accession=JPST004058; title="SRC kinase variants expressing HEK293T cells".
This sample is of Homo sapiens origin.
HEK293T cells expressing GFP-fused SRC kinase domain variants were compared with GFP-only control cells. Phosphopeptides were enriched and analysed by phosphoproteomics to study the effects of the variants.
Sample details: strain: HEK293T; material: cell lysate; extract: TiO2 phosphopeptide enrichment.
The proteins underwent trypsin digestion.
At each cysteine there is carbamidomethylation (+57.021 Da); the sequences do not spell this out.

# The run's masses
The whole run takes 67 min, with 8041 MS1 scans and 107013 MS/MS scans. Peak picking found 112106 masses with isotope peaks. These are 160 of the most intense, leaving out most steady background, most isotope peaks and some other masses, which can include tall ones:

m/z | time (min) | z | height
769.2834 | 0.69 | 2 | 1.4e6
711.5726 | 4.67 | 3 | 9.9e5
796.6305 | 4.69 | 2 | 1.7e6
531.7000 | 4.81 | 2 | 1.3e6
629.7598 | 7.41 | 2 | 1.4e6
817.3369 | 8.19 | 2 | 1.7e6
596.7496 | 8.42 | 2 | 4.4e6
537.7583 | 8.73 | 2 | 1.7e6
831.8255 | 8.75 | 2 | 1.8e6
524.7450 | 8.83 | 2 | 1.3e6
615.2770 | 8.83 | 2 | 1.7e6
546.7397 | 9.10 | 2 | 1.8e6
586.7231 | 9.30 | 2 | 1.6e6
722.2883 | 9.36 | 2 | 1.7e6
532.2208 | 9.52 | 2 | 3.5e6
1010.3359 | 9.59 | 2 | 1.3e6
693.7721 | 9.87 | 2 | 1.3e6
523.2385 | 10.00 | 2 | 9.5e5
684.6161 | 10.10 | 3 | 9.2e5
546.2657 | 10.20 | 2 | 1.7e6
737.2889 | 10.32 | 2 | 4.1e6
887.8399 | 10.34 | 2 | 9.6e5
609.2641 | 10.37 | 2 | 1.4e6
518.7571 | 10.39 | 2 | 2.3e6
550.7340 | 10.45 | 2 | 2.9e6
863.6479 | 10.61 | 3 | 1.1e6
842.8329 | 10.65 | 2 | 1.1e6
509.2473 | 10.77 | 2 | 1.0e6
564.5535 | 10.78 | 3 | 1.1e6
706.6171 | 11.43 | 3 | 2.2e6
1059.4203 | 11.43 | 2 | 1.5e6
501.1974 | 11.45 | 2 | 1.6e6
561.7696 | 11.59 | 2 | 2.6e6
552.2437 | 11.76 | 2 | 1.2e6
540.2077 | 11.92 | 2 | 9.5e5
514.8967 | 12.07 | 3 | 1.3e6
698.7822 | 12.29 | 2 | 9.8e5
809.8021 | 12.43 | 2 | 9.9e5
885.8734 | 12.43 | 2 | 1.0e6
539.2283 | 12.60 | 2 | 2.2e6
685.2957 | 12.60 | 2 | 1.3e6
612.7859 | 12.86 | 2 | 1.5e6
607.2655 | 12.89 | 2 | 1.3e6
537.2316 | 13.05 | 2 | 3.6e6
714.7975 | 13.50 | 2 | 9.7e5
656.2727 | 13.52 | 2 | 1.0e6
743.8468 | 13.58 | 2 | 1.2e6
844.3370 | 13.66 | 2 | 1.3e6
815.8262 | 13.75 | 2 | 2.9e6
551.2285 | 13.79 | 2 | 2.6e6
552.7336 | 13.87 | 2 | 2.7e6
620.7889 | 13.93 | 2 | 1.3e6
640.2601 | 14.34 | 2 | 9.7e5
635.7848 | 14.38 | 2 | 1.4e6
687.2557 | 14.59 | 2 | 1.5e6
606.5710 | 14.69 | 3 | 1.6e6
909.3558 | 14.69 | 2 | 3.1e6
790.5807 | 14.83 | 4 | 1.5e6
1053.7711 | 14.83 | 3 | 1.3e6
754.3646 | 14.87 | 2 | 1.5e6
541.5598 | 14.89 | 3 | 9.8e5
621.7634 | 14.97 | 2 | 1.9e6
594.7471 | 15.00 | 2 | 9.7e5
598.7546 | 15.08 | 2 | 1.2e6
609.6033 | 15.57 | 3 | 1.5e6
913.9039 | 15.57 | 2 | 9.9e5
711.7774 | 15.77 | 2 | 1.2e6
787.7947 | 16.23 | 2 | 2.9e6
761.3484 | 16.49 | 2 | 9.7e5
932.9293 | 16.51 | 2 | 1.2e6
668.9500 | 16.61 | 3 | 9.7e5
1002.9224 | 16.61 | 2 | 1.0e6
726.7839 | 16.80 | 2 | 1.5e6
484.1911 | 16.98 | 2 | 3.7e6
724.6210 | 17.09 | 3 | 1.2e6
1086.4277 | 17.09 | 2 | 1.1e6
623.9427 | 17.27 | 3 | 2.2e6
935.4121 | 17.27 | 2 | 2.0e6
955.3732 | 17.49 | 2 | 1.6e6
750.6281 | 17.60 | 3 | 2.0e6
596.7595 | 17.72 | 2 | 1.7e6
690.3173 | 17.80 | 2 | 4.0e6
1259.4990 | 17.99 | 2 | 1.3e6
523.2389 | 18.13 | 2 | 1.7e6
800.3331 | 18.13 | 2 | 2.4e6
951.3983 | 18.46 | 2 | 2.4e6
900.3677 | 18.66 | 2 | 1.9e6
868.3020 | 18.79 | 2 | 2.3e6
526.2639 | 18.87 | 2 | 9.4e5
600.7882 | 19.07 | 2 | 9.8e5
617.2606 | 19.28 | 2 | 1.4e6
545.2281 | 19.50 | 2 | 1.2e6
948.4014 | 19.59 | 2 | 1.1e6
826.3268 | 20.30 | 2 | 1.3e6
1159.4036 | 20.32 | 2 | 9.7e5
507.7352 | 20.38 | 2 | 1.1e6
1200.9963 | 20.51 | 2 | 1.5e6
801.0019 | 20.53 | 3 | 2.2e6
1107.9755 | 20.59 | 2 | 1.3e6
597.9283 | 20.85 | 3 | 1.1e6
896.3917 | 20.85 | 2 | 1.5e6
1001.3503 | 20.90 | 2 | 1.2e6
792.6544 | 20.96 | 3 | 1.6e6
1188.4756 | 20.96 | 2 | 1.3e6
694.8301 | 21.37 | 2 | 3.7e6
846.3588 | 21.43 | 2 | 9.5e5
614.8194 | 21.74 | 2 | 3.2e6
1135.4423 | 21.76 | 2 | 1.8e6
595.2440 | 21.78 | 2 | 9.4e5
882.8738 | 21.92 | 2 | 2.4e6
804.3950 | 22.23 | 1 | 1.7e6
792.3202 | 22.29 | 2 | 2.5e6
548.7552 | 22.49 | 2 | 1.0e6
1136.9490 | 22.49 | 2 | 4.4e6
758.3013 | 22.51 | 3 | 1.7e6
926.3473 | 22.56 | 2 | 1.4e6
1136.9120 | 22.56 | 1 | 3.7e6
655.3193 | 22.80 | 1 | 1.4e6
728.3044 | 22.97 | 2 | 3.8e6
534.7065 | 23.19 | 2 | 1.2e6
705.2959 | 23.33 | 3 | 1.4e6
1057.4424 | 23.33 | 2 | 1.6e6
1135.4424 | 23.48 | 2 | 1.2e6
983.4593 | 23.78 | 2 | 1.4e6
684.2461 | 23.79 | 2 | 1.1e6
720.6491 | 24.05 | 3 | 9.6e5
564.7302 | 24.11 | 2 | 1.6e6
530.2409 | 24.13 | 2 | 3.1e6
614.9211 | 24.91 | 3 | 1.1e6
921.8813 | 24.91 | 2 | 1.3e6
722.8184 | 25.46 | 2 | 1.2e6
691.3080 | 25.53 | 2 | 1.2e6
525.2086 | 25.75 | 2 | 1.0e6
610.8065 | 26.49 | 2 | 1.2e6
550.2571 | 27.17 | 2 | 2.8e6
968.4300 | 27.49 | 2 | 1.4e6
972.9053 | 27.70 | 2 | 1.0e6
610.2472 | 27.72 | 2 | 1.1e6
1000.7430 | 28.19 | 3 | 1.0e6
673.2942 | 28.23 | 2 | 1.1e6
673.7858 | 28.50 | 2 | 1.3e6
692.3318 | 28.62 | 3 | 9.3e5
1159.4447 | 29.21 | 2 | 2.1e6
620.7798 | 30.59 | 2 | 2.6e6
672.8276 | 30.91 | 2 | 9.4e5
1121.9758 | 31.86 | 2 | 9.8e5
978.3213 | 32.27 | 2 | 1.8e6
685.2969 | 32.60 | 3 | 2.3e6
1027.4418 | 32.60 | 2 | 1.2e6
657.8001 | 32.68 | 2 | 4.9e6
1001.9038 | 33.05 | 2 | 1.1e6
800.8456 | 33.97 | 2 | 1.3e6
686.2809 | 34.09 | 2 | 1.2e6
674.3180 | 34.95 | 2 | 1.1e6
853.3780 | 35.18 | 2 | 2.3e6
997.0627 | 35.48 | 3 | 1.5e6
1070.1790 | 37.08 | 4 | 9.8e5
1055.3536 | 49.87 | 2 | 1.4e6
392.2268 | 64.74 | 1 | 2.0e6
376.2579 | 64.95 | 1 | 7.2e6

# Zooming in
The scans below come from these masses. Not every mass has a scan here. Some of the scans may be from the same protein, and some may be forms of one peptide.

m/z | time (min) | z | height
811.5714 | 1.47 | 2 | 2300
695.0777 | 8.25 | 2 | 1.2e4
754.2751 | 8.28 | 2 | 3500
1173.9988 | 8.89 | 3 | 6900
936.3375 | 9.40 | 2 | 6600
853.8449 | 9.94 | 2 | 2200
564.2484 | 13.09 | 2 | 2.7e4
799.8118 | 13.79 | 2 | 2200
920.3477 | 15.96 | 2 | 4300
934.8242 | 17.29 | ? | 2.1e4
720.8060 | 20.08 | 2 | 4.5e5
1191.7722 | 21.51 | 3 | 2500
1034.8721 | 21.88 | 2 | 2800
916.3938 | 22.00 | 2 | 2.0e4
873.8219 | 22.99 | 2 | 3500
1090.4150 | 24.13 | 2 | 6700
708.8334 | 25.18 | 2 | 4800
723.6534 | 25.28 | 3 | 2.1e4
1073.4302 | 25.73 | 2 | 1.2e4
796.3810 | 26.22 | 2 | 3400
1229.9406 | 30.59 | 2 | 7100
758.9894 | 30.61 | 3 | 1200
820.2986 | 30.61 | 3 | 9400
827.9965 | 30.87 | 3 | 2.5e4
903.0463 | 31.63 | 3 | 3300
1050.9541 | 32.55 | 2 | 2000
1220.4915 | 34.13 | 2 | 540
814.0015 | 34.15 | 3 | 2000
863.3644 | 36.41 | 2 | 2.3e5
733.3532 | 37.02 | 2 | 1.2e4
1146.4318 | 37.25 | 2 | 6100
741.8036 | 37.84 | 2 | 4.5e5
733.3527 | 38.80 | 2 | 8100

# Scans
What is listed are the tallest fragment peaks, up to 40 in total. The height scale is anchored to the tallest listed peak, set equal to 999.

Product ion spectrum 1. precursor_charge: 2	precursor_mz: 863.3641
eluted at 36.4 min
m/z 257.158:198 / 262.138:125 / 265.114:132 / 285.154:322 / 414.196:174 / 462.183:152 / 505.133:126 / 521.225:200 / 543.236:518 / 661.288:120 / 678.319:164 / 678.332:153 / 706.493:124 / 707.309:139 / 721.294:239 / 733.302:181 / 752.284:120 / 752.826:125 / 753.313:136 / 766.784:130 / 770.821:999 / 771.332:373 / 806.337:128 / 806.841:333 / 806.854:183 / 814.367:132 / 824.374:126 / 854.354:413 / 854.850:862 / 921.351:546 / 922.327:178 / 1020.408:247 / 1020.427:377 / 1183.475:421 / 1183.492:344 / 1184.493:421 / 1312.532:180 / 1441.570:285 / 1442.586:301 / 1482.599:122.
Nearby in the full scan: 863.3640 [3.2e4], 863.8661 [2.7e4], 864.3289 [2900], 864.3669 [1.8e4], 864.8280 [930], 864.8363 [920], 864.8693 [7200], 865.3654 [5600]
Leading candidate: NAVEEYVY[Phospho]EMRDK
Match confidence: 99%
Explained peaks: 262.138: y2 +DK, 678.319: y5 +EMR, 921.351: y6 +Y[Phospho], 1020.427: y7 +V, 1183.492: y8 +Y, 1312.532: y9 +E, 1441.570: y10 +E, 721.294: y10(2+), 770.821: y11(2+) +V, 806.337: y12(2+) +A, 285.154: b3 +NAV, 414.196: b4 +E, 543.236: b5 +E, 661.288: y5-NH3, 257.158: a3, 814.367: parent-H3PO4(2+), 854.354: parent-H2O(2+), 854.850: parent-NH3(2+), 521.225: internal-VEEY, 1184.493: y8 iso1, 1442.586: y10 iso1

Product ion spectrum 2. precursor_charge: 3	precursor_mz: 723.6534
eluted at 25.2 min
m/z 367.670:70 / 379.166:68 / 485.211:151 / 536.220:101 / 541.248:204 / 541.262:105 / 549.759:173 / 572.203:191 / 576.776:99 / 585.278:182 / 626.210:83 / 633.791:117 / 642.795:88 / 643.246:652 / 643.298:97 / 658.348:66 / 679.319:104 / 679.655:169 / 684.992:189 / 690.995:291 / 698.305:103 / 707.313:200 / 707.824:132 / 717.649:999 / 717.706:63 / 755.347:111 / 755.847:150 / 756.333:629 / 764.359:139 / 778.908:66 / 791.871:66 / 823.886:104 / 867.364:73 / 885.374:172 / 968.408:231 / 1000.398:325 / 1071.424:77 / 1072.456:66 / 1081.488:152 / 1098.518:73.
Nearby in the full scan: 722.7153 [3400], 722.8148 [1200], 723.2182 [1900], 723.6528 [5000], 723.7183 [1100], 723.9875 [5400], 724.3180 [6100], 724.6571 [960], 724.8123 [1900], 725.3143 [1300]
Leading candidate: QAQQERDELADEIANSS[Phospho]GK
Match confidence: 45%
Alternative assignments: QAQQERDELADEIANS[Phospho]SGK - 40%
The fragments leave the site open.
Explained peaks under the best match: 572.203: y5, 643.246: y6 +A, 756.333: y7 +I, 885.374: y8 +E, 1000.398: y9 +D, 1071.424: y10 +A, 536.220: y10(2+), 1098.518: b9, 549.759: b9(2+), 585.278: b10(2+) +A, 642.795: b11(2+) +D, 707.313: b12(2+) +E, 626.210: y6-NH3, 658.348: y7-H3PO4, 867.364: y8-H2O, 968.408: b8-NH3, 1081.488: b9-NH3, 541.248: b9-NH3(2+), 576.776: b10-NH3(2+), 633.791: b11-H2O(2+), 698.305: b12-H2O(2+), 755.347: b13-NH3(2+), 690.995: parent-H3PO4(3+), 717.649: parent-H2O(3+), 643.298: b11(2+) iso1, 755.847: b13-NH3(2+) iso1

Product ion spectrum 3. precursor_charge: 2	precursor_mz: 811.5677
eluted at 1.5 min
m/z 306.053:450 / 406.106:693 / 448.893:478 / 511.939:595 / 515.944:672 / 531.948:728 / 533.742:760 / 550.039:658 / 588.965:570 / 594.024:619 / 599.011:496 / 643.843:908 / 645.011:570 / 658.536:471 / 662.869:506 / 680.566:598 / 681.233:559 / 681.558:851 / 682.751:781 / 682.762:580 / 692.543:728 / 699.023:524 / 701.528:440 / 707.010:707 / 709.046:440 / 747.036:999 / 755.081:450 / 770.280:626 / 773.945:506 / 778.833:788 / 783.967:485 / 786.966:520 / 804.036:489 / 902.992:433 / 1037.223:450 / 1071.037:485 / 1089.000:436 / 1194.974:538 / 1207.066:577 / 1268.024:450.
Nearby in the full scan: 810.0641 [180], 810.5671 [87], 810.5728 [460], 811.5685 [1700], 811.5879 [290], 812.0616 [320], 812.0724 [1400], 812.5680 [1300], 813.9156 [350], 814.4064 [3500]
Leading candidate: none found

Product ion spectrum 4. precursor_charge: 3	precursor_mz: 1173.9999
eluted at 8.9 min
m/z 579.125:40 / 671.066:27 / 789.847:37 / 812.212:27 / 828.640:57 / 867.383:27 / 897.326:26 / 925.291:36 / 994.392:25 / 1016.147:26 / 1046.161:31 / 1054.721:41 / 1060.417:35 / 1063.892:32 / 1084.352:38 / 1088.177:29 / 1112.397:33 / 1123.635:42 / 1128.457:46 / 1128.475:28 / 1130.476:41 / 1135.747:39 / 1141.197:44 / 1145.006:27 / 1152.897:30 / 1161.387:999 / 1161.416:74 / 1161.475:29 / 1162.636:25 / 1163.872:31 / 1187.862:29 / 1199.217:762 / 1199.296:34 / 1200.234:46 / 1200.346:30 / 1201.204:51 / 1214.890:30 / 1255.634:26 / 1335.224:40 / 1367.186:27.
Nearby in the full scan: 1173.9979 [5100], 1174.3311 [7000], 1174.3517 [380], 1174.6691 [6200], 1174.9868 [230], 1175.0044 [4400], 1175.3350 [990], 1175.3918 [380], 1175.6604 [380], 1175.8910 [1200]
Leading candidate: unknown

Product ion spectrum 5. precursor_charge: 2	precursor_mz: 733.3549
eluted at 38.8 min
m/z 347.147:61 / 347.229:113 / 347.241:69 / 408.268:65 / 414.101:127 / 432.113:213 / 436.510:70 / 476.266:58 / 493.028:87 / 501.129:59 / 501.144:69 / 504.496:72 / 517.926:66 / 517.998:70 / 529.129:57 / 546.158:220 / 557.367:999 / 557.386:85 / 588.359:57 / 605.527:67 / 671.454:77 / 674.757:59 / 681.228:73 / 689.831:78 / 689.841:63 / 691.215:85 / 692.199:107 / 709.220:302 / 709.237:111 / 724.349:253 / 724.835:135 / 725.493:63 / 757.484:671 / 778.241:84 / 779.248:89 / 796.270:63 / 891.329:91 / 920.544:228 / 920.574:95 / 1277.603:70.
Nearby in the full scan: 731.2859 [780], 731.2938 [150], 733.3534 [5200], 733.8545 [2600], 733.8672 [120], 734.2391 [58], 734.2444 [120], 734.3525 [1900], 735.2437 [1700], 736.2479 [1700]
Leading candidate: STY[Phospho]NYSLPITVK
Match confidence: 99%
Explained peaks: 347.229: y3 +TVK, 557.367: y5 +PI, 757.484: y7 +SL, 920.544: y8 +Y, 1277.603: y10 +Y[Phospho]N, 689.841: y11(2+) +T, 432.113: b3 +STY[Phospho], 546.158: b4 +N, 709.220: b5 +Y, 796.270: b6 +S, 414.101: b3-H2O, 529.129: b4-NH3, 691.215: b5-H2O, 692.199: b5-NH3, 778.241: b6-H2O, 891.329: b7-H2O, 681.228: a5, 724.349: parent-H2O(2+), 724.835: parent-NH3(2+)

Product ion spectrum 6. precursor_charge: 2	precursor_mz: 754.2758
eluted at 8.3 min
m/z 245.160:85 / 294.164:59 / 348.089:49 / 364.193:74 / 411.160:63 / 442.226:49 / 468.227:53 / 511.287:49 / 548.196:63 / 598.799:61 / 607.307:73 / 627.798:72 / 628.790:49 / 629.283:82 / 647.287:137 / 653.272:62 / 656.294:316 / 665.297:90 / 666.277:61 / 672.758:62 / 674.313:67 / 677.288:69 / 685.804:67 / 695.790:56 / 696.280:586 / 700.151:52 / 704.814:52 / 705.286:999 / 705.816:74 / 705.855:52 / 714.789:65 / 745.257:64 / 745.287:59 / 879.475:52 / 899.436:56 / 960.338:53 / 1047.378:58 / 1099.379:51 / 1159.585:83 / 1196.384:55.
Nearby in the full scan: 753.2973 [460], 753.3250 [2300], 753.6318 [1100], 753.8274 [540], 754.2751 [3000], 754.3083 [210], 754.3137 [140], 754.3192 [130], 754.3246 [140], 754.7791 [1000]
Leading candidate: RHSS[Phospho]PSS[Phospho]PTS[Phospho]PK
Match confidence: 15%
Alternative assignments: RHS[Phospho]SPSS[Phospho]PTS[Phospho]PK - 10%; RHSS[Phospho]PS[Phospho]SPTS[Phospho]PK - 5%; another sequence or form - 70%
The fragments leave the site open.
Explained peaks under the best match: 411.160: y3 +S[Phospho]PK, 960.338: y8, 294.164: b2 +RH, 548.196: b4 +SS[Phospho], 511.287: y5-H3PO4, 1196.384: y10-H2O, 705.286: parent-H3PO4(2+), 745.257: parent-H2O(2+)

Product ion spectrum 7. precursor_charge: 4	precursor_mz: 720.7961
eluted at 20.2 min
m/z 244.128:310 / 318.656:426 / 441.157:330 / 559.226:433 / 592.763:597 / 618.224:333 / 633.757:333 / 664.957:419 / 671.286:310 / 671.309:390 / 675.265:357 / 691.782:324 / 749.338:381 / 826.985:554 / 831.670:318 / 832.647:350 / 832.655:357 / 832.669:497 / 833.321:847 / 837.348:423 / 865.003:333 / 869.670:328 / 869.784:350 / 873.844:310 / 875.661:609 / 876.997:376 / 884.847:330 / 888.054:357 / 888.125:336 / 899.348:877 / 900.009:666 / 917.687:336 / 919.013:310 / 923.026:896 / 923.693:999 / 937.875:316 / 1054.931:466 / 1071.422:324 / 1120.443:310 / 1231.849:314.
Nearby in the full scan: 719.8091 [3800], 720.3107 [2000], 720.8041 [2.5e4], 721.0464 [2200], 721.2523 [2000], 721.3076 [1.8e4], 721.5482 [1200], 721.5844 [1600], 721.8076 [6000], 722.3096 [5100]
Leading candidate: IAAEEEEENDGHY[Phospho]QEEEEGGAHSLK
Match confidence: 45%
Alternative assignments: IAAEEEEENDGHYQEEEEGGAHS[Phospho]LK - 15%; another sequence or form - 40%
The fragments leave the site open.
Explained peaks under the best match: 832.655: y21(3+), 875.661: y22(3+) +E, 899.348: y23(3+) +A, 923.026: y24(3+) +A

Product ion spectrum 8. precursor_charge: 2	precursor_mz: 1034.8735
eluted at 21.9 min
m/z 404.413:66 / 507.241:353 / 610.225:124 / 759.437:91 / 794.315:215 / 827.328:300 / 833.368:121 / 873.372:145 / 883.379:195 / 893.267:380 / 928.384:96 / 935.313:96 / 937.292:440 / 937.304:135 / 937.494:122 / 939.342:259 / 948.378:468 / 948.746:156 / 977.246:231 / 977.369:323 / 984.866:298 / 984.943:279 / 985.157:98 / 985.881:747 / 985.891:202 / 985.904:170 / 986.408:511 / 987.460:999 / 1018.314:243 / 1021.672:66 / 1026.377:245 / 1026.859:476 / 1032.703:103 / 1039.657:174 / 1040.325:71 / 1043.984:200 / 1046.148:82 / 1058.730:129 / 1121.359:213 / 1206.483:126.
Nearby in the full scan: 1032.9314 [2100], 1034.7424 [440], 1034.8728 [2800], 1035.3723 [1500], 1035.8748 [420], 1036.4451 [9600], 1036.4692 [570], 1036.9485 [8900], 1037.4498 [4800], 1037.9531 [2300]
Leading candidate: NKAS[Phospho]ESS[Phospho]EQDYYSNMR
Match confidence: 60%
Alternative assignments: NKAS[Phospho]ES[Phospho]SEQDYYSNMR - 25%; NKASES[Phospho]S[Phospho]EQDYYSNMR - 5%
The fragments leave the site open.
Explained peaks under the best match: 507.241: y4, 833.368: y6 +YY, 948.378: y7 +D, 610.225: b5, 1121.359: b9, 985.881: parent-H3PO4(2+), 1026.377: parent-NH3(2+)

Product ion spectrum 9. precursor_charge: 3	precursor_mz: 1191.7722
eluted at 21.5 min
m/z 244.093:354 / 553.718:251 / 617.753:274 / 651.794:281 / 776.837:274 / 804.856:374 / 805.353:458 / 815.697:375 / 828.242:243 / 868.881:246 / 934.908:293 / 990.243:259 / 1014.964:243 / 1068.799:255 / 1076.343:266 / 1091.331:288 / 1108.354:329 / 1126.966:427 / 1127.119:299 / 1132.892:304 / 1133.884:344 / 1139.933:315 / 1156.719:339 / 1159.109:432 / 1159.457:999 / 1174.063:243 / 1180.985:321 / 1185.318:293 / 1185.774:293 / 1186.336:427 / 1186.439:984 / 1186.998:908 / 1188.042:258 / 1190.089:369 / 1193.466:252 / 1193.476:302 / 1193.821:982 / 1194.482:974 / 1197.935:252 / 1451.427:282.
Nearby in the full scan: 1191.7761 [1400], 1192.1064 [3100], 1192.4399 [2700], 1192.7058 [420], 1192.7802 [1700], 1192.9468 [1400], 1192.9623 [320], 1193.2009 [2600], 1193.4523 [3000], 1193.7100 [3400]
Leading candidate: EGGGDS[Phospho]SASSPTEEEQEQGEIGACSDEGT[Phospho]AQEGK
Match confidence: 15%
Alternative assignments: EGGGDSS[Phospho]ASSPTEEEQEQGEIGACSDEGT[Phospho]AQEGK - 15%; EGGGDSSASS[Phospho]PTEEEQEQGEIGACSDEGT[Phospho]AQEGK - 5%; EGGGDSSAS[Phospho]SPTEEEQEQGEIGACSDEGT[Phospho]AQEGK - 5%; another sequence or form - 60%
The fragments leave the site open.
Explained peaks under the best match: 244.093: b3 +EGG, 828.242: b9, 617.753: y12-H3PO4(2+), 1159.109: parent-H3PO4(3+), 1185.774: parent-H2O(3+)

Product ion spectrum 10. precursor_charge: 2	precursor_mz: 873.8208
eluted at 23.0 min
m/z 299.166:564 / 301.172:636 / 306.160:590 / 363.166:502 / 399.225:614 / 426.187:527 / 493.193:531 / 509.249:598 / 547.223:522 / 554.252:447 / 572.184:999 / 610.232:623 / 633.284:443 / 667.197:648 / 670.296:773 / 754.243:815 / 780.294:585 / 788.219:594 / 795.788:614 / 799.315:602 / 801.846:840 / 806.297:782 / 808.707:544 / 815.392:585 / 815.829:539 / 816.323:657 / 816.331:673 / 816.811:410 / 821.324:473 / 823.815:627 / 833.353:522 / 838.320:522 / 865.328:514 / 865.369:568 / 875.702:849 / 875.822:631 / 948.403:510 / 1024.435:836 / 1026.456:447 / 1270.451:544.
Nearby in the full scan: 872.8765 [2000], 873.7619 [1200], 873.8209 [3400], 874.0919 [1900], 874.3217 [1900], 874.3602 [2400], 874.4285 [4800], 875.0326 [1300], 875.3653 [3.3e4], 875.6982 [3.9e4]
Leading candidate: ASESS[Phospho]EQDYYSNMR
Match confidence: 60%
Alternative assignments: ASES[Phospho]SEQDYYSNMR - 25%; AS[Phospho]ESSEQDYYSNMR - 5%
The fragments leave the site open.
Explained peaks under the best match: 306.160: y2 +MR, 670.296: y5 +YSN, 833.353: y6 +Y, 948.403: y7 +D, 816.331: y6-NH3

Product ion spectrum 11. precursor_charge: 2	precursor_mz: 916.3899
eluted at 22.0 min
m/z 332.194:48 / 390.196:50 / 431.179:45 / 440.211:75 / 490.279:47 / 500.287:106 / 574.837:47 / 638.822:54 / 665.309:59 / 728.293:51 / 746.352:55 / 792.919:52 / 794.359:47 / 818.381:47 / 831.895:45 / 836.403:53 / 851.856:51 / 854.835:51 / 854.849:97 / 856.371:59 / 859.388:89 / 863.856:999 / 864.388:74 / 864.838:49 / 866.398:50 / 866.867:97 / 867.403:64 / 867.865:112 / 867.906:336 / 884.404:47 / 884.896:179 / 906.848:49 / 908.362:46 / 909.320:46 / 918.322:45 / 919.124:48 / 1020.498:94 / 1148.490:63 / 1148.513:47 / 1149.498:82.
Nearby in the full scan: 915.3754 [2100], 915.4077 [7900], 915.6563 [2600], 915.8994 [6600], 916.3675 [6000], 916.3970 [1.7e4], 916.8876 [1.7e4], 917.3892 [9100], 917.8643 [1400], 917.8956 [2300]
Leading candidate: DGDKS[Phospho]PM[Oxidation]SSLQISNEK
Match confidence: 45%
Alternative assignments: DGDKSPM[Oxidation]SS[Phospho]LQISNEK - 5%; another sequence or form - 50%
The fragments leave the site open.
Explained peaks under the best match: 390.196: y3 +NEK, 794.359: b15-H3PO4(2+), 867.403: parent-H3PO4(2+)

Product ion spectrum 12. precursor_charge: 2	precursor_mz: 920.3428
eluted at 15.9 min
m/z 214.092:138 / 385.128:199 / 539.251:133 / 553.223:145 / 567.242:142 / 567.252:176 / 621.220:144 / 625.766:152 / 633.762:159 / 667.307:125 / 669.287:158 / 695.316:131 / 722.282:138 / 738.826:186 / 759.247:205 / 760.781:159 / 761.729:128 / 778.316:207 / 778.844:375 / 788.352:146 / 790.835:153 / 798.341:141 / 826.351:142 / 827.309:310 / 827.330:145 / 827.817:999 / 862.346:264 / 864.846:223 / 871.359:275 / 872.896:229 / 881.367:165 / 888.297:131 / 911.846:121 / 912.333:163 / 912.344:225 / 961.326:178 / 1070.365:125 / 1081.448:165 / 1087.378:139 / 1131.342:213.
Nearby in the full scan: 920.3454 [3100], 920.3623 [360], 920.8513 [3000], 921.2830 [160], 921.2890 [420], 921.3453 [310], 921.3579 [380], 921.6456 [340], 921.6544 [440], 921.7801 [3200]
Leading candidate: ADPDGPEAQAEACS[Phospho]GER
Match confidence: 90%
Explained peaks: 759.247: y6, 888.297: y7 +E, 1087.378: y9 +QA, 827.309: y15(2+), 553.223: b6, 881.367: b9 +EAQ, 1081.448: b11 +AE, 1070.365: y9-NH3, 778.316: y15-H3PO4(2+), 871.359: parent-H3PO4(2+), 911.846: parent-NH3(2+), 567.242: internal-PDGPEA, 912.344: parent-NH3(2+) iso1

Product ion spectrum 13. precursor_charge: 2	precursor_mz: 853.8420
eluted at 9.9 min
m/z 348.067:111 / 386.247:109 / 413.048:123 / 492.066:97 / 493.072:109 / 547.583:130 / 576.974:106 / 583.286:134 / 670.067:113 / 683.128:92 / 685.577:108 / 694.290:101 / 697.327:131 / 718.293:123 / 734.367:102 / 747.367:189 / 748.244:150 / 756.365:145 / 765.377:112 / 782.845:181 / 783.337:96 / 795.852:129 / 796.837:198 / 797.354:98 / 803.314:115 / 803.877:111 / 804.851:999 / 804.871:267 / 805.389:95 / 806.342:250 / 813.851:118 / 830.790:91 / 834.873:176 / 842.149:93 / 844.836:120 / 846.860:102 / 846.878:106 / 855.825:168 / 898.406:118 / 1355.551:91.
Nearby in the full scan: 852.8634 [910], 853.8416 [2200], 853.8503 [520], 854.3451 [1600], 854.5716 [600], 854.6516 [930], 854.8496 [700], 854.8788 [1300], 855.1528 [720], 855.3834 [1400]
Leading candidate: RKTS[Phospho]QS[Phospho]EEEEAPR
Match confidence: 50%
Alternative assignments: RKT[Phospho]SQS[Phospho]EEEEAPR - 5%; another sequence or form - 45%
The fragments leave the site open.
Explained peaks under the best match: 386.247: b3 +RKT, 583.286: y5-H2O, 804.851: parent-H3PO4(2+), 844.836: parent-H2O(2+)

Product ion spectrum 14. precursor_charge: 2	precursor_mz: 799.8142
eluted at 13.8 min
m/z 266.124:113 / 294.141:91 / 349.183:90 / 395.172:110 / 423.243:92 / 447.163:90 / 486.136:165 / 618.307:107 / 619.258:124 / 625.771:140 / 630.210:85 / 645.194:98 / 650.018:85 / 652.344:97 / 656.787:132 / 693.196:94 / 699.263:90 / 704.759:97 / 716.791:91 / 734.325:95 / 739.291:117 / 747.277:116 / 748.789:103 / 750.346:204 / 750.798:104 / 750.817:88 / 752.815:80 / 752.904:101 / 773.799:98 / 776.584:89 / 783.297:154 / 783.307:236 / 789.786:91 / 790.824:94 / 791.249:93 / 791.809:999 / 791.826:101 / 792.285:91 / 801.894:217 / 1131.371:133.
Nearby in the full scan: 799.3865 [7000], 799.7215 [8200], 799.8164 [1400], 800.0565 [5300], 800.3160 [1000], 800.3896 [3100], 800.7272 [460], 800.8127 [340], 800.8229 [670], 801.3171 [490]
Leading candidate: HQESTTDNSLHY[Phospho]S
Match confidence: 90%
Explained peaks: 486.136: y3 +HY[Phospho]S, 266.124: b2 +HQ, 625.771: b11(2+), 747.277: b12(2+) +Y[Phospho], 750.817: parent-H3PO4(2+)

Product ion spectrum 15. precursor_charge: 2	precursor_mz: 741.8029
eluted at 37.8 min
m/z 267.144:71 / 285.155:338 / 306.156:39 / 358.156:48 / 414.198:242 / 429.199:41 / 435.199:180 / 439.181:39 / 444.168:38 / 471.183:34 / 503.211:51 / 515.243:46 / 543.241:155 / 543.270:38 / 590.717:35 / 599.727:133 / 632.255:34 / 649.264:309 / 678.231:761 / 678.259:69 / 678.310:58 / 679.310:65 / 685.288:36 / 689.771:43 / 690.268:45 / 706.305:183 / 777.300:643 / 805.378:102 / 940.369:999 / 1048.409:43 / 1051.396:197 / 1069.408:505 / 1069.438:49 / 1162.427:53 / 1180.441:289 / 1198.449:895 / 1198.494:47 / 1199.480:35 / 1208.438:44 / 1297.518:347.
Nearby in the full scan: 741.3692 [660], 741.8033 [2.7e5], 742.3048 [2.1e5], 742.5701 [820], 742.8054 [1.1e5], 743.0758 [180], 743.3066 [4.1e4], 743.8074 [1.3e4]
Against scan 1, the neutral mass is about 243.12 Da lighter. Recurring here: that scan's b3, b4 and b5. Shifted by that mass: that scan's y5 to 435.199 (y3 here), y6 to 678.231 (y4 here), y7 to 777.300 (y5 here), y8 to 940.369 (y6 here), y9 to 1069.408 (y7 here).
Leading candidate: NAVEEYVY[Phospho]EMR
Match confidence: 99%
Explained peaks: 306.156: y2 +MR, 435.199: y3 +E, 678.231: y4 +Y[Phospho], 777.300: y5 +V, 940.369: y6 +Y, 1069.408: y7 +E, 1198.449: y8 +E, 599.727: y8(2+), 1297.518: y9 +V, 649.264: y9(2+), 285.155: b3 +NAV, 414.198: b4 +E, 543.241: b5 +E, 706.305: b6 +Y, 805.378: b7 +V, 1048.409: b8 +Y[Phospho], 1051.396: y7-H2O, 1180.441: y8-H2O, 590.717: y8-H2O(2+), 267.144: b3-H2O, 515.243: a5, 678.310: a6, 429.199: internal-AVEE

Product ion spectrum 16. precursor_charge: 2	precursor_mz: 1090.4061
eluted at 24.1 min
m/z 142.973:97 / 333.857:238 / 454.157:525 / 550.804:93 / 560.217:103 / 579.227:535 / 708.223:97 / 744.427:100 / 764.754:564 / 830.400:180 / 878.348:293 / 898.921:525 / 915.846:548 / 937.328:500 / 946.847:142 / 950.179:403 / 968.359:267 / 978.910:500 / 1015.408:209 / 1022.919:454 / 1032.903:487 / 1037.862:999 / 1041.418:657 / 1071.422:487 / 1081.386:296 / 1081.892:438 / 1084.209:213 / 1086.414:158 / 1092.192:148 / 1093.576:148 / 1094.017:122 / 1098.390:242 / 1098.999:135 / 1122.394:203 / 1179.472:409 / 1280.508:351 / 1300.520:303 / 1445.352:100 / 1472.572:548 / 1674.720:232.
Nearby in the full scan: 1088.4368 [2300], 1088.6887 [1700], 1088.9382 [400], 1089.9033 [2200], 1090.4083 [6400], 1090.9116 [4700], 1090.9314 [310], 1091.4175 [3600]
Leading candidate: S[Phospho]PDGDGVGN[Deamidated]SYIEDNDDDSK
Match confidence: 55%
Alternative assignments: S[Phospho]PDGDGVGNSYIEDNDDDSK as its M+1 isotope - 30%; another sequence or form - 15%
Either deamidation, or the instrument picked a heavier isotope.
Explained peaks under the best match: 579.227: y5, 937.328: y8 +EDN, 1300.520: y11 +SYI, 1472.572: y13 +GN[Deamidated], 708.223: b7, 454.157: b5-H3PO4, 1041.418: parent-H3PO4(2+), 1081.386: parent-H2O(2+), 1081.892: parent-NH3(2+)

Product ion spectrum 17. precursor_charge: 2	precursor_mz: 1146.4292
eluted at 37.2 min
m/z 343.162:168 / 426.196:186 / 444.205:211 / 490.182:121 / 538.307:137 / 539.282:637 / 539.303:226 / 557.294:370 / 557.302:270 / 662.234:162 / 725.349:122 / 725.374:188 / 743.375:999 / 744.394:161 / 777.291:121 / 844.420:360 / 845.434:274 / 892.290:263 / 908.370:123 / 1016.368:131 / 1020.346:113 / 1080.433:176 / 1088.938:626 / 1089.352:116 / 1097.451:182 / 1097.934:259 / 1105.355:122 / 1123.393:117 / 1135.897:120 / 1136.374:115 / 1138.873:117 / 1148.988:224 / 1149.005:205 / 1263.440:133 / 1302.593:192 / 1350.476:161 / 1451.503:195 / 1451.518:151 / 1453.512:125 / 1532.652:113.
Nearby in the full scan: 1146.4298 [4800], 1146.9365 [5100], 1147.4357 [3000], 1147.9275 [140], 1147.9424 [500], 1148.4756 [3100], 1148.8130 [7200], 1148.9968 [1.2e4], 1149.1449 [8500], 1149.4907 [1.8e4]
Leading candidate: DNLTLWTSDS[Phospho]AGEECDAAEGA
Match confidence: 75%
Alternative assignments: DNLTLWTS[Phospho]DSAGEECDAAEGA - 15%
The fragments leave the site open.
Explained peaks under the best match: 343.162: b3 +DNL, 444.205: b4 +T, 557.294: b5 +L, 743.375: b6 +W, 844.420: b7 +T, 1263.440: y13-H3PO4, 1350.476: y14-H3PO4, 1451.518: y15-H3PO4, 426.196: b4-H2O, 539.282: b5-H2O, 1097.451: parent-H3PO4(2+)

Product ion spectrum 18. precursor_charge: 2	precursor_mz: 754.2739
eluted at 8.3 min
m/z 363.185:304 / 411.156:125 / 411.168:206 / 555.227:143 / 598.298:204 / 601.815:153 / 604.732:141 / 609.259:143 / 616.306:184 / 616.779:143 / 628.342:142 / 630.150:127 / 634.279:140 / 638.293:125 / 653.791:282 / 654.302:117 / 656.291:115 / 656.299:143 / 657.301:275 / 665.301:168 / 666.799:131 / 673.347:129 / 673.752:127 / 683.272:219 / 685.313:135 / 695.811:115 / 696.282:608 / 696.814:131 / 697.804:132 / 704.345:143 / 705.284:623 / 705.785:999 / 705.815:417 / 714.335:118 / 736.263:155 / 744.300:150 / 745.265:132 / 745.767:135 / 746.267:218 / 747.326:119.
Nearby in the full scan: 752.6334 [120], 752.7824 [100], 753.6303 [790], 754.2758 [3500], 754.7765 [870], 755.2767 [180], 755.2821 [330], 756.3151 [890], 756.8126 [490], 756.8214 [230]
Leading candidate: no peptide assigned

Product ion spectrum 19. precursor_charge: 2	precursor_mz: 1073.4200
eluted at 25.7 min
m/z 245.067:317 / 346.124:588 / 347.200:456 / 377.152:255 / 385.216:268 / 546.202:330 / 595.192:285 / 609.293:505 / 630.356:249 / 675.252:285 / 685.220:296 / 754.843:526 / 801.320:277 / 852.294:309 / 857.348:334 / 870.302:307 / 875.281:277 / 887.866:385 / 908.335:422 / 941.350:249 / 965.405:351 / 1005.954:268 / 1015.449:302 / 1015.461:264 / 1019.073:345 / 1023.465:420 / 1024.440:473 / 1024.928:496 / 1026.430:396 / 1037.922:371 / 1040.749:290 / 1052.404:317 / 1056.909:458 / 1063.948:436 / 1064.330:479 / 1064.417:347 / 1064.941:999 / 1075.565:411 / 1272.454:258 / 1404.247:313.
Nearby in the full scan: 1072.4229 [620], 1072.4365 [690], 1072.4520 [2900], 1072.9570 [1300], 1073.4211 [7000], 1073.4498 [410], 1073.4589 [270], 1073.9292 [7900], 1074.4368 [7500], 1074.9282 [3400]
Leading candidate: TDEEAEGPY[Phospho]SDNEMLTHK
Match confidence: 45%
Alternative assignments: TDEEAEGPYS[Phospho]DNEMLTHK - 10%; another sequence or form - 45%
The fragments leave the site open.
Explained peaks under the best match: 385.216: y3 +THK, 346.124: b3 +TDE, 546.202: b5 +EA, 675.252: b6 +E, 1024.440: parent-H3PO4(2+), 1064.417: parent-H2O(2+)

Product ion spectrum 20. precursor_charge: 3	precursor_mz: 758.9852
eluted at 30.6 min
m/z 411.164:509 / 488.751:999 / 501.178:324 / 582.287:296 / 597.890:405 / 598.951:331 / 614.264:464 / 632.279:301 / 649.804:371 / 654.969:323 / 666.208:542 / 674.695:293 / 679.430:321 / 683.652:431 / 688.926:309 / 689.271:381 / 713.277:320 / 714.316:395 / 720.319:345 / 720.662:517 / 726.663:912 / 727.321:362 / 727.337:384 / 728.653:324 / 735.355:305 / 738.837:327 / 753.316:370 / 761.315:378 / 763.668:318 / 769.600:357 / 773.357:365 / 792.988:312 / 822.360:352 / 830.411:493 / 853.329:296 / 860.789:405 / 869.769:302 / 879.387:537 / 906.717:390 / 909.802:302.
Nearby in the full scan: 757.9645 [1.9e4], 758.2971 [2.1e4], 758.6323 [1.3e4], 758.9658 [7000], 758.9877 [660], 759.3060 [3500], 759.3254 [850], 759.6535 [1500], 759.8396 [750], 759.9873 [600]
Leading candidate: ESACALS[Phospho]GADEQPPFHPEPR
Match confidence: 60%
Alternative assignments: another sequence or form - 40%
Explained peaks: 488.751: y8(2+), 738.837: y13(2+), 822.360: y14(2+) +S[Phospho], 632.279: b6, 773.357: y14-H3PO4(2+), 501.178: b5-H2O, 614.264: b6-H2O, 753.316: parent-NH3(3+)

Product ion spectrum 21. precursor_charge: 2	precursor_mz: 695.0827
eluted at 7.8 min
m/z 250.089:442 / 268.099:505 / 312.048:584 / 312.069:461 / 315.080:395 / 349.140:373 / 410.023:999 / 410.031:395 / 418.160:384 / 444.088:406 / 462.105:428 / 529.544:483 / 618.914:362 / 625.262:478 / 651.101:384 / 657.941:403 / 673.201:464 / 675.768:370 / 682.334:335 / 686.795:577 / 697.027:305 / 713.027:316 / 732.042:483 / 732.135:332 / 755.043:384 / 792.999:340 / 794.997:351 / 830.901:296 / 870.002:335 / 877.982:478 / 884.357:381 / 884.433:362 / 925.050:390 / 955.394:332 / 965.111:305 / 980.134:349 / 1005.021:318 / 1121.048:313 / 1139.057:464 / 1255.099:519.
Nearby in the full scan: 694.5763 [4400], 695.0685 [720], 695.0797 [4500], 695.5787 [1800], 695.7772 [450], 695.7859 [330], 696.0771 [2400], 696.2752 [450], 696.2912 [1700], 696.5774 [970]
Leading candidate: unassigned

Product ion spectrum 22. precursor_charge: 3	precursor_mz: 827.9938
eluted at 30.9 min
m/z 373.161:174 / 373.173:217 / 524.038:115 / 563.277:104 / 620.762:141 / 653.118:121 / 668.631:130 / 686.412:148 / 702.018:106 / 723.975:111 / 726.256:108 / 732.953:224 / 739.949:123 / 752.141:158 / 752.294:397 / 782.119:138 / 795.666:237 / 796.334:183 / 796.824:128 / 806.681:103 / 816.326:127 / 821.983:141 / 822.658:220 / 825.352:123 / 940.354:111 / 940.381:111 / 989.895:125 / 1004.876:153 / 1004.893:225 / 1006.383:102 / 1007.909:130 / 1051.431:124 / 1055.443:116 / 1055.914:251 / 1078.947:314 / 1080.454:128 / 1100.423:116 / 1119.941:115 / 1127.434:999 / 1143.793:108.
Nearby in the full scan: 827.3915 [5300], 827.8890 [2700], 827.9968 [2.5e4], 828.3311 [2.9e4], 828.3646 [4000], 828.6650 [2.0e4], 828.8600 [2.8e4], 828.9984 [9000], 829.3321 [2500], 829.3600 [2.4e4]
Leading candidate: DLGSTEDGDGTDDFLT[Phospho]DKEDEK
Match confidence: 45%
Alternative assignments: DLGSTEDGDGT[Phospho]DDFLTDKEDEK - 15%; another sequence or form - 40%
The fragments leave the site open.
Explained peaks under the best match: 796.824: y13(2+), 940.354: y16(2+) +DGD, 1004.876: y17(2+) +E, 732.953: y19(3+) +ST, 1127.434: y20(2+) +G, 373.173: b4

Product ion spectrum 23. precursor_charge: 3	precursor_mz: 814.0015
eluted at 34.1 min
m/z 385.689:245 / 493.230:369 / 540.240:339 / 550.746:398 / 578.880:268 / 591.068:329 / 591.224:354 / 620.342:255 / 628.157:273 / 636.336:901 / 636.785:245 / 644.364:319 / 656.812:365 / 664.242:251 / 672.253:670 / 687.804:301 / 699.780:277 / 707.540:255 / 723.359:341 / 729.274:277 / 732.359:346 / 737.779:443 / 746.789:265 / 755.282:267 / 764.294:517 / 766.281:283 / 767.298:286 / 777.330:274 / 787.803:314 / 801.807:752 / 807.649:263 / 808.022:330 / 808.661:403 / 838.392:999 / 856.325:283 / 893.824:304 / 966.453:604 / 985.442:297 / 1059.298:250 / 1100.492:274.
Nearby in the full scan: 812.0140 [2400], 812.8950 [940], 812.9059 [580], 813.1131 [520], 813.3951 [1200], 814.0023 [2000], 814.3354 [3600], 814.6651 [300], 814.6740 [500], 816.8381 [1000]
Leading candidate: ERWEQGQADY[Phospho]MGADSFDNIK
Match confidence: 90%
Explained peaks: 636.336: y5, 723.359: y6 +S, 838.392: y7 +D, 966.453: y9 +GA, 856.325: y15(2+), 985.442: b8, 493.230: b8(2+), 1100.492: b9 +D, 550.746: b9(2+), 672.253: b10(2+) +Y[Phospho], 737.779: b11(2+) +M, 766.281: b12(2+) +G, 801.807: b13(2+) +A, 540.240: y10-H2O(2+), 755.282: y13-NH3(2+), 729.274: b11-NH3(2+), 893.824: b15-H2O(2+)

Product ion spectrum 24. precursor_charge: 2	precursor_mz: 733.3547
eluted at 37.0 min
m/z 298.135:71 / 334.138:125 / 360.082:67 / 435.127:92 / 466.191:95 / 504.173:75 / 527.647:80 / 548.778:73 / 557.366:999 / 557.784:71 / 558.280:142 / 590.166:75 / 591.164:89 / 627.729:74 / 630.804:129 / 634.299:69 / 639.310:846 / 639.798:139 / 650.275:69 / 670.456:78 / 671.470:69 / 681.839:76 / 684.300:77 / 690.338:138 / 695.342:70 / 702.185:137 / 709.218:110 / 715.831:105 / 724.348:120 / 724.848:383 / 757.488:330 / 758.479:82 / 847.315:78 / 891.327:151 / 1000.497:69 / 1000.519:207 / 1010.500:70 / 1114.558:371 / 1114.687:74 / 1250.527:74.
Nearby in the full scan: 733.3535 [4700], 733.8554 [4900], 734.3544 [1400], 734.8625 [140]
Same precursor as scan 5, but 2 min earlier. A modification may sit on another residue here, which would move the fragments between the two sites. Shared peaks include that scan's b5, y5 and y7.
Leading candidate: STYNY[Phospho]SLPITVK
Match confidence: 99%
Explained peaks: 557.366: y5, 670.456: y6 +L, 757.488: y7 +S, 1000.519: y8 +Y[Phospho], 1114.558: y9 +N, 557.784: y9(2+), 639.310: y10(2+) +Y, 466.191: b4, 709.218: b5 +Y[Phospho], 548.778: y9-H2O(2+), 630.804: y10-NH3(2+), 334.138: b3-H2O, 891.327: b7-H2O, 724.348: parent-H2O(2+), 724.848: parent-NH3(2+)

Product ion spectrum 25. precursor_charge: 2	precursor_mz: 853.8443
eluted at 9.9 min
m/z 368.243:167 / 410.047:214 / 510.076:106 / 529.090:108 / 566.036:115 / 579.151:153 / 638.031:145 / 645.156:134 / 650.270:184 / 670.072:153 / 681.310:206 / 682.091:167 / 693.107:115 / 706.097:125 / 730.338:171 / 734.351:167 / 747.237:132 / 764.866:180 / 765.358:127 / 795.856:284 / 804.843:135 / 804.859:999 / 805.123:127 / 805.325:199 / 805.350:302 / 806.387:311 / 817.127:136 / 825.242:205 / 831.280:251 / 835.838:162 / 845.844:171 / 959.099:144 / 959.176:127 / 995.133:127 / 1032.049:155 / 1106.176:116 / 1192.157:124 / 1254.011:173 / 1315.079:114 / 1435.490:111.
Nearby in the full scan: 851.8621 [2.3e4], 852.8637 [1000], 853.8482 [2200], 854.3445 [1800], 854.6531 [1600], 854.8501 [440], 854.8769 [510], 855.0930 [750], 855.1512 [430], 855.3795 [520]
Leading candidate: RKTS[Phospho]QS[Phospho]EEEEAPR
Match confidence: 35%
Alternative assignments: RKT[Phospho]SQS[Phospho]EEEEAPR - 35%; RKT[Phospho]S[Phospho]QSEEEEAPR - 15%
The fragments leave the site open.
Explained peaks under the best match: 730.338: y6, 681.310: b5, 1435.490: b11, 368.243: b3-H2O, 831.280: b6-NH3, 804.859: parent-H3PO4(2+)

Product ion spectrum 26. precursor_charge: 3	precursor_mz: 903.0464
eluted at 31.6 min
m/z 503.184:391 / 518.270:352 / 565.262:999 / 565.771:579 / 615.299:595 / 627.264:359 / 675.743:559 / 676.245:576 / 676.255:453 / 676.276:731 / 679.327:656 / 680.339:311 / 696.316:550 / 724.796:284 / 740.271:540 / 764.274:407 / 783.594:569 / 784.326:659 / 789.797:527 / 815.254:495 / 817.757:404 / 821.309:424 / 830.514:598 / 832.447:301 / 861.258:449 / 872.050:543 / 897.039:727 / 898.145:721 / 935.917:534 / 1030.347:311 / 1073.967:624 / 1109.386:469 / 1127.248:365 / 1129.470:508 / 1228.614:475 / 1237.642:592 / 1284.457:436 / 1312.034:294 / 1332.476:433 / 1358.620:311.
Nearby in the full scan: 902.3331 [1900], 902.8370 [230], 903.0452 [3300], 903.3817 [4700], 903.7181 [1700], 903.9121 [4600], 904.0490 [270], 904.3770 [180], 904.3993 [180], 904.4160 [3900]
Leading candidate: HTHLDDPIAEVEPTDSEPY[Phospho]SCSK
Match confidence: 40%
Alternative assignments: HTHLDDPIAEVEPTDS[Phospho]EPYSCSK - 10%; another sequence or form - 50%
The fragments leave the site open.
Explained peaks under the best match: 675.743: y11(2+), 740.271: y12(2+) +E, 789.797: y13(2+) +V, 565.262: b10(2+), 1228.614: b11 +V, 679.327: b12(2+) +E, 1332.476: y11-H2O, 897.039: parent-H2O(3+), 627.264: internal-PTDSEP, 676.245: y11(2+) iso1

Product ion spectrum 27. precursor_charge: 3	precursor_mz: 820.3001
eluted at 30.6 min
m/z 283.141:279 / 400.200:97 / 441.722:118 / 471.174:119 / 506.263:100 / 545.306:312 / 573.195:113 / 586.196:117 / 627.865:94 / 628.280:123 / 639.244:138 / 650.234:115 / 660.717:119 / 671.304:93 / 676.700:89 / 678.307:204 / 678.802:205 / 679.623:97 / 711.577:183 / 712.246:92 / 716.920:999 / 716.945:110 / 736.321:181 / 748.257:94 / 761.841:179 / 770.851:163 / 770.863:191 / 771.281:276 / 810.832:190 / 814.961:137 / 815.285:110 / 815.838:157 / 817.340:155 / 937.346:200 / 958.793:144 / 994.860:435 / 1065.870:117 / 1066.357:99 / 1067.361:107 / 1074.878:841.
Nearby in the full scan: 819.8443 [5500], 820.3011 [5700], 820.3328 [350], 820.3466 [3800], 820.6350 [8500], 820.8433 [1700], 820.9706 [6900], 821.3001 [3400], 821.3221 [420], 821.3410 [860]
Leading candidate: FYCDY[Phospho]CDTY[Phospho]LTHDSPSVR
Match confidence: 90%
Explained peaks: 545.306: y5, 506.263: y9(2+), 678.307: y11(2+) +TY[Phospho], 815.838: y13(2+) +CD, 937.346: y14(2+) +Y[Phospho], 994.860: y15(2+) +D, 1074.878: y16(2+) +C, 716.920: y16(3+), 771.281: y17(3+) +Y, 471.174: b3 +FYC, 586.196: b4 +D, 1065.870: y16-H2O(2+), 1066.357: y16-NH3(2+), 283.141: a2, 573.195: internal-DTY[Phospho]L, 678.802: y11(2+) iso1

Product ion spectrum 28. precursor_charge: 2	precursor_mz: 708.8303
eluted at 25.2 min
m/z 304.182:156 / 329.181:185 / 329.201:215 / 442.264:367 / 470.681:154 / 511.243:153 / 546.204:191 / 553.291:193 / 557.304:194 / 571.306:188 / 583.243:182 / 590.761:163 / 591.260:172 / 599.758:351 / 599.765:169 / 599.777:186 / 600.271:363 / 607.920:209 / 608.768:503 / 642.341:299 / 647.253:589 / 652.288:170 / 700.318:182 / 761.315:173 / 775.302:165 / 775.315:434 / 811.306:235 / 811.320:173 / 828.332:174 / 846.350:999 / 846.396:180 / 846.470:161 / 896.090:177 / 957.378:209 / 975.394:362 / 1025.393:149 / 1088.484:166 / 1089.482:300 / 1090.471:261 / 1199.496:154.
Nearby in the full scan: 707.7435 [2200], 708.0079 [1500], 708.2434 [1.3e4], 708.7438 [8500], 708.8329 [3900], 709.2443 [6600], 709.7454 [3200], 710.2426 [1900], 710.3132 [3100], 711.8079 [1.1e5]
Leading candidate: SLQLEAQTY[Phospho]QR
Match confidence: 99%
Explained peaks: 546.204: y3 +Y[Phospho]QR, 647.253: y4 +T, 775.315: y5 +Q, 846.350: y6 +A, 975.394: y7 +E, 1088.484: y8 +L, 608.768: y9(2+) +Q, 329.181: b3 +SLQ, 442.264: b4 +L, 571.306: b5 +E, 642.341: b6 +A, 828.332: y6-H2O, 957.378: y7-H2O, 1199.496: y9-NH3, 599.765: y9-H2O(2+), 553.291: b5-H2O, 700.318: parent-NH3(2+)

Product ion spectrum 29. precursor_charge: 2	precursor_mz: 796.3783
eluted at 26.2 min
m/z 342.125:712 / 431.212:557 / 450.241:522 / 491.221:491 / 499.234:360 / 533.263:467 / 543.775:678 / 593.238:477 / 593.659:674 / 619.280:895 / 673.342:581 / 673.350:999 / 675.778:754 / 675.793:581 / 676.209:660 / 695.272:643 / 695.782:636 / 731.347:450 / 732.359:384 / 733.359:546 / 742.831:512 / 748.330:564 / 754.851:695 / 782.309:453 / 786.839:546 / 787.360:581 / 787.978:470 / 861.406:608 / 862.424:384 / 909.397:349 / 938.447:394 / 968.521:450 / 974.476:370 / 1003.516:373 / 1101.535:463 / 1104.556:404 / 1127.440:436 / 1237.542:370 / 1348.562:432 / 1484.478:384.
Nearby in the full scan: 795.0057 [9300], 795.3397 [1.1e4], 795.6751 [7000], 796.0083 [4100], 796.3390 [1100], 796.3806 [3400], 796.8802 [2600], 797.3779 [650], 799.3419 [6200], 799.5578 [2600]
Leading candidate: [Gln->pyro-Glu]-QHLEQEIY[Phospho]VNKK
Match confidence: 90%
Explained peaks: 731.347: y5, 1101.535: y8 +QEI, 491.221: b4, 619.280: b5 +Q, 748.330: b6 +E, 861.406: b7 +I, 431.212: b7(2+), 732.359: y11-NH3(2+), 787.360: parent-H2O(2+)

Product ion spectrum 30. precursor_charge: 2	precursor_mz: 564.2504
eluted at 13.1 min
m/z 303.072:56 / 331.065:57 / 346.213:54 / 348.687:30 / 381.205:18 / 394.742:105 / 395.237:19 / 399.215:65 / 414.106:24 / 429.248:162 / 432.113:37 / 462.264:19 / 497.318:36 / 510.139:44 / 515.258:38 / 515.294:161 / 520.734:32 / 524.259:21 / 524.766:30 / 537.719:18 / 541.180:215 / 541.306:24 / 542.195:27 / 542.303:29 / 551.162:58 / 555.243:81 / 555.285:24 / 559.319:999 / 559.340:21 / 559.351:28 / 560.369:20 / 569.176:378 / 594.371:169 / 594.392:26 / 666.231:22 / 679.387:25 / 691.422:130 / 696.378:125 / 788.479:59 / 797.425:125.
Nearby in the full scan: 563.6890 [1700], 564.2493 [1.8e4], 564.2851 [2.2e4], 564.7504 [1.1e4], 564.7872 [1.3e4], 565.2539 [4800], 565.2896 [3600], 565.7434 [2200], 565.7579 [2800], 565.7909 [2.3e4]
Leading candidate: SY[Phospho]THPSSLR
Match confidence: 99%
Explained peaks: 462.264: y4, 559.319: y5 +P, 696.378: y6 +H, 348.687: y6(2+), 797.425: y7 +T, 399.215: y7(2+), 520.734: y8(2+) +Y[Phospho], 331.065: b2 +SY[Phospho], 432.113: b3 +T, 569.176: b4 +H, 666.231: b5 +P, 541.306: y5-H2O, 542.303: y5-NH3, 414.106: b3-H2O, 551.162: b4-H2O, 303.072: a2, 541.180: a4, 515.258: parent-H3PO4(2+), 555.243: parent-H2O(2+)

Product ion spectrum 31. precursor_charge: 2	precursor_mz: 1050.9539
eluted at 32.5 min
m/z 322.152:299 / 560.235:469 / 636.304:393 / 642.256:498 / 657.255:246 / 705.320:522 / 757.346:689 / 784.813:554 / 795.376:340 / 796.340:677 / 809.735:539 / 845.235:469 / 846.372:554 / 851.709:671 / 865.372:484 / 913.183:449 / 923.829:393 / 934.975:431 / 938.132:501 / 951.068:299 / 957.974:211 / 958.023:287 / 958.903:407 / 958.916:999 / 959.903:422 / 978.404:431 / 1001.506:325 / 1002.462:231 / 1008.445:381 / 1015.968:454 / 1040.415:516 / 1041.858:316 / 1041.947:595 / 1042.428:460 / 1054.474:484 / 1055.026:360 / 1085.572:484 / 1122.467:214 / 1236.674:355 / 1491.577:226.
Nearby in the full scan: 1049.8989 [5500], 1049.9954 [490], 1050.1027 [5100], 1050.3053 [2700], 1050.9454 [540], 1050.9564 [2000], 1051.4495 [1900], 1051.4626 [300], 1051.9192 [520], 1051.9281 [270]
Leading candidate: SPHISNCSVASDY[Phospho]LDLDK
Match confidence: 50%
Alternative assignments: SPHISNCS[Phospho]VASDYLDLDK - 30%; SPHISNCSVAS[Phospho]DYLDLDK - 5%
The fragments leave the site open.
Explained peaks under the best match: 846.372: y6, 560.235: y9(2+) +ASD, 958.903: y16(2+), 322.152: b3 +SPH, 636.304: b6 +ISN, 796.340: b7 +C, 865.372: b8-H2O, 1041.947: parent-H2O(2+), 1042.428: parent-NH3(2+)

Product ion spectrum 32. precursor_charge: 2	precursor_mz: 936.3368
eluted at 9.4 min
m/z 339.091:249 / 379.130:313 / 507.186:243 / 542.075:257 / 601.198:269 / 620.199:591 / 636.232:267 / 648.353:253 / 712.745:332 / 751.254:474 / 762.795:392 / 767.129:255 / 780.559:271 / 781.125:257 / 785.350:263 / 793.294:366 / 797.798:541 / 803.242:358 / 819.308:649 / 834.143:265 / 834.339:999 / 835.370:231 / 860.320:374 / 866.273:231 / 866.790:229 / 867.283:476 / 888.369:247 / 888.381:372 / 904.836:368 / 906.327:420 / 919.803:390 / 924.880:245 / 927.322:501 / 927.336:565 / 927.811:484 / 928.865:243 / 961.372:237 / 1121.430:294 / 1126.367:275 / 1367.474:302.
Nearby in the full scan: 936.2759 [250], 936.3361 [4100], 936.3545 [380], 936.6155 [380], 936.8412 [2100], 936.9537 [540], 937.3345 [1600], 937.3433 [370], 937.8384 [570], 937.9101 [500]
Leading candidate: SM[Oxidation]GSQEDDSGNKPSSY[Phospho]S
Match confidence: 50%
Alternative assignments: SM[Oxidation]GSQEDDSGNKPSS[Phospho]YS - 20%; SM[Oxidation]GSQEDDS[Phospho]GNKPSSYS - 10%; SM[Oxidation]GSQEDDSGNKPS[Phospho]SYS - 5%; another sequence or form - 15%
The fragments leave the site open.
Explained peaks under the best match: 620.199: y5, 1121.430: y10, 819.308: y15(2+), 379.130: b4, 507.186: b5 +Q, 636.232: b6 +E, 751.254: b7 +D, 866.273: b8 +D, 927.336: parent-H2O(2+), 927.811: parent-NH3(2+)

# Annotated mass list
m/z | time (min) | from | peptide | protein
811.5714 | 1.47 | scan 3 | no label | -
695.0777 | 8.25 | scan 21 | no label | -
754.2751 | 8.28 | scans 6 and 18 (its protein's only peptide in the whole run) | RHSS[Phospho]PSS[Phospho]PTS[Phospho]PK (only a guess) | CDK14, if the peptide is right (rests on one peptide)
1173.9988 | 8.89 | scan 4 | no label | -
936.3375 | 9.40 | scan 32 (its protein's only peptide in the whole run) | SM[Oxidation]GSQEDDSGNKPSSY[Phospho]S (site uncertain) | COPS3 (rests on one peptide)
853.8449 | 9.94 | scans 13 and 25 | RKTS[Phospho]QS[Phospho]EEEEAPR (uncertain) | MICAL3, if the peptide is right
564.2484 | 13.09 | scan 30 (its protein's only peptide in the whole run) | SY[Phospho]THPSSLR | ZIC5 (or a close relative) (rests on one peptide)
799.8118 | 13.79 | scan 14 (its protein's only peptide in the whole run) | HQESTTDNSLHY[Phospho]S | TCF7 (rests on one peptide)
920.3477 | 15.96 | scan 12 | ADPDGPEAQAEACS[Phospho]GER | NHP2
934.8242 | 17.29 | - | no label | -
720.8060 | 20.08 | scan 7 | IAAEEEEENDGHY[Phospho]QEEEEGGAHSLK (only a guess) | ATG2B, if the peptide is right
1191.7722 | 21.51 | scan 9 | EGGGDS[Phospho]SASSPTEEEQEQGEIGACSDEGT[Phospho]AQEGK (only a guess) | MARCKSL1, if the peptide is right
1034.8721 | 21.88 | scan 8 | NKAS[Phospho]ESS[Phospho]EQDYYSNMR (site uncertain) | RBM45
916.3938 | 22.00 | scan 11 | DGDKS[Phospho]PM[Oxidation]SSLQISNEK (only a guess) | DAXX, if the peptide is right
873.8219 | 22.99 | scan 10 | ASESS[Phospho]EQDYYSNMR (site uncertain) | RBM45
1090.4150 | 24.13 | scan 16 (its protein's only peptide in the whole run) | S[Phospho]PDGDGVGN[Deamidated]SYIEDNDDDSK (uncertain) | FBXO9, if the peptide is right (rests on one peptide)
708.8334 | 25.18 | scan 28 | SLQLEAQTY[Phospho]QR | ARIH2
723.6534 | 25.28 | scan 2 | QAQQERDELADEIANSS[Phospho]GK (site uncertain) | MYH9
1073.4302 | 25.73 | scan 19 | TDEEAEGPY[Phospho]SDNEMLTHK (only a guess) | REEP3, if the peptide is right
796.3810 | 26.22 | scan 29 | [Gln->pyro-Glu]-QHLEQEIY[Phospho]VNKK | KIF14
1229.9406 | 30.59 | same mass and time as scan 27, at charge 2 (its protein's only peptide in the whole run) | FYCDY[Phospho]CDTY[Phospho]LTHDSPSVR | SNRPC (rests on one peptide)
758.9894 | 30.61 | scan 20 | ESACALS[Phospho]GADEQPPFHPEPR (uncertain) | HOXB6, if the peptide is right
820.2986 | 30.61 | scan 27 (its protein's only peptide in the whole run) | FYCDY[Phospho]CDTY[Phospho]LTHDSPSVR | SNRPC (rests on one peptide)
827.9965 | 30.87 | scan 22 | DLGSTEDGDGTDDFLT[Phospho]DKEDEK (only a guess) | SURF2, if the peptide is right
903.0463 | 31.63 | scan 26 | HTHLDDPIAEVEPTDSEPY[Phospho]SCSK (only a guess) | RAPGEF6, if the peptide is right
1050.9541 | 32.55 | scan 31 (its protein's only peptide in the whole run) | SPHISNCSVASDY[Phospho]LDLDK (site uncertain) | RAD51AP1 (rests on one peptide)
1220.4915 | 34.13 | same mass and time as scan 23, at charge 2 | ERWEQGQADY[Phospho]MGADSFDNIK | GYG1
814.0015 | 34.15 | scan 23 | ERWEQGQADY[Phospho]MGADSFDNIK | GYG1
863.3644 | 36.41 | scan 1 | NAVEEYVY[Phospho]EMRDK | HSPA4
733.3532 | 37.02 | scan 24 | STYNY[Phospho]SLPITVK | GTF3C5
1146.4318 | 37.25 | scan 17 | DNLTLWTSDS[Phospho]AGEECDAAEGA (site uncertain) | YWHAQ
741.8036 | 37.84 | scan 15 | NAVEEYVY[Phospho]EMR | HSPA4
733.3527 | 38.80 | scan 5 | STY[Phospho]NYSLPITVK | GTF3C5

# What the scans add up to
- Scans 1 and 15: 2 peptides of Heat shock 70 kDa protein 4 (HSPA4, P34932). These scans cover residues 619-631 of its 840 residues.
- Scans 8 and 10: 2 peptides of RNA-binding protein 45 (RBM45, Q8IUH3). These scans cover residues 194-209 of its 476 residues.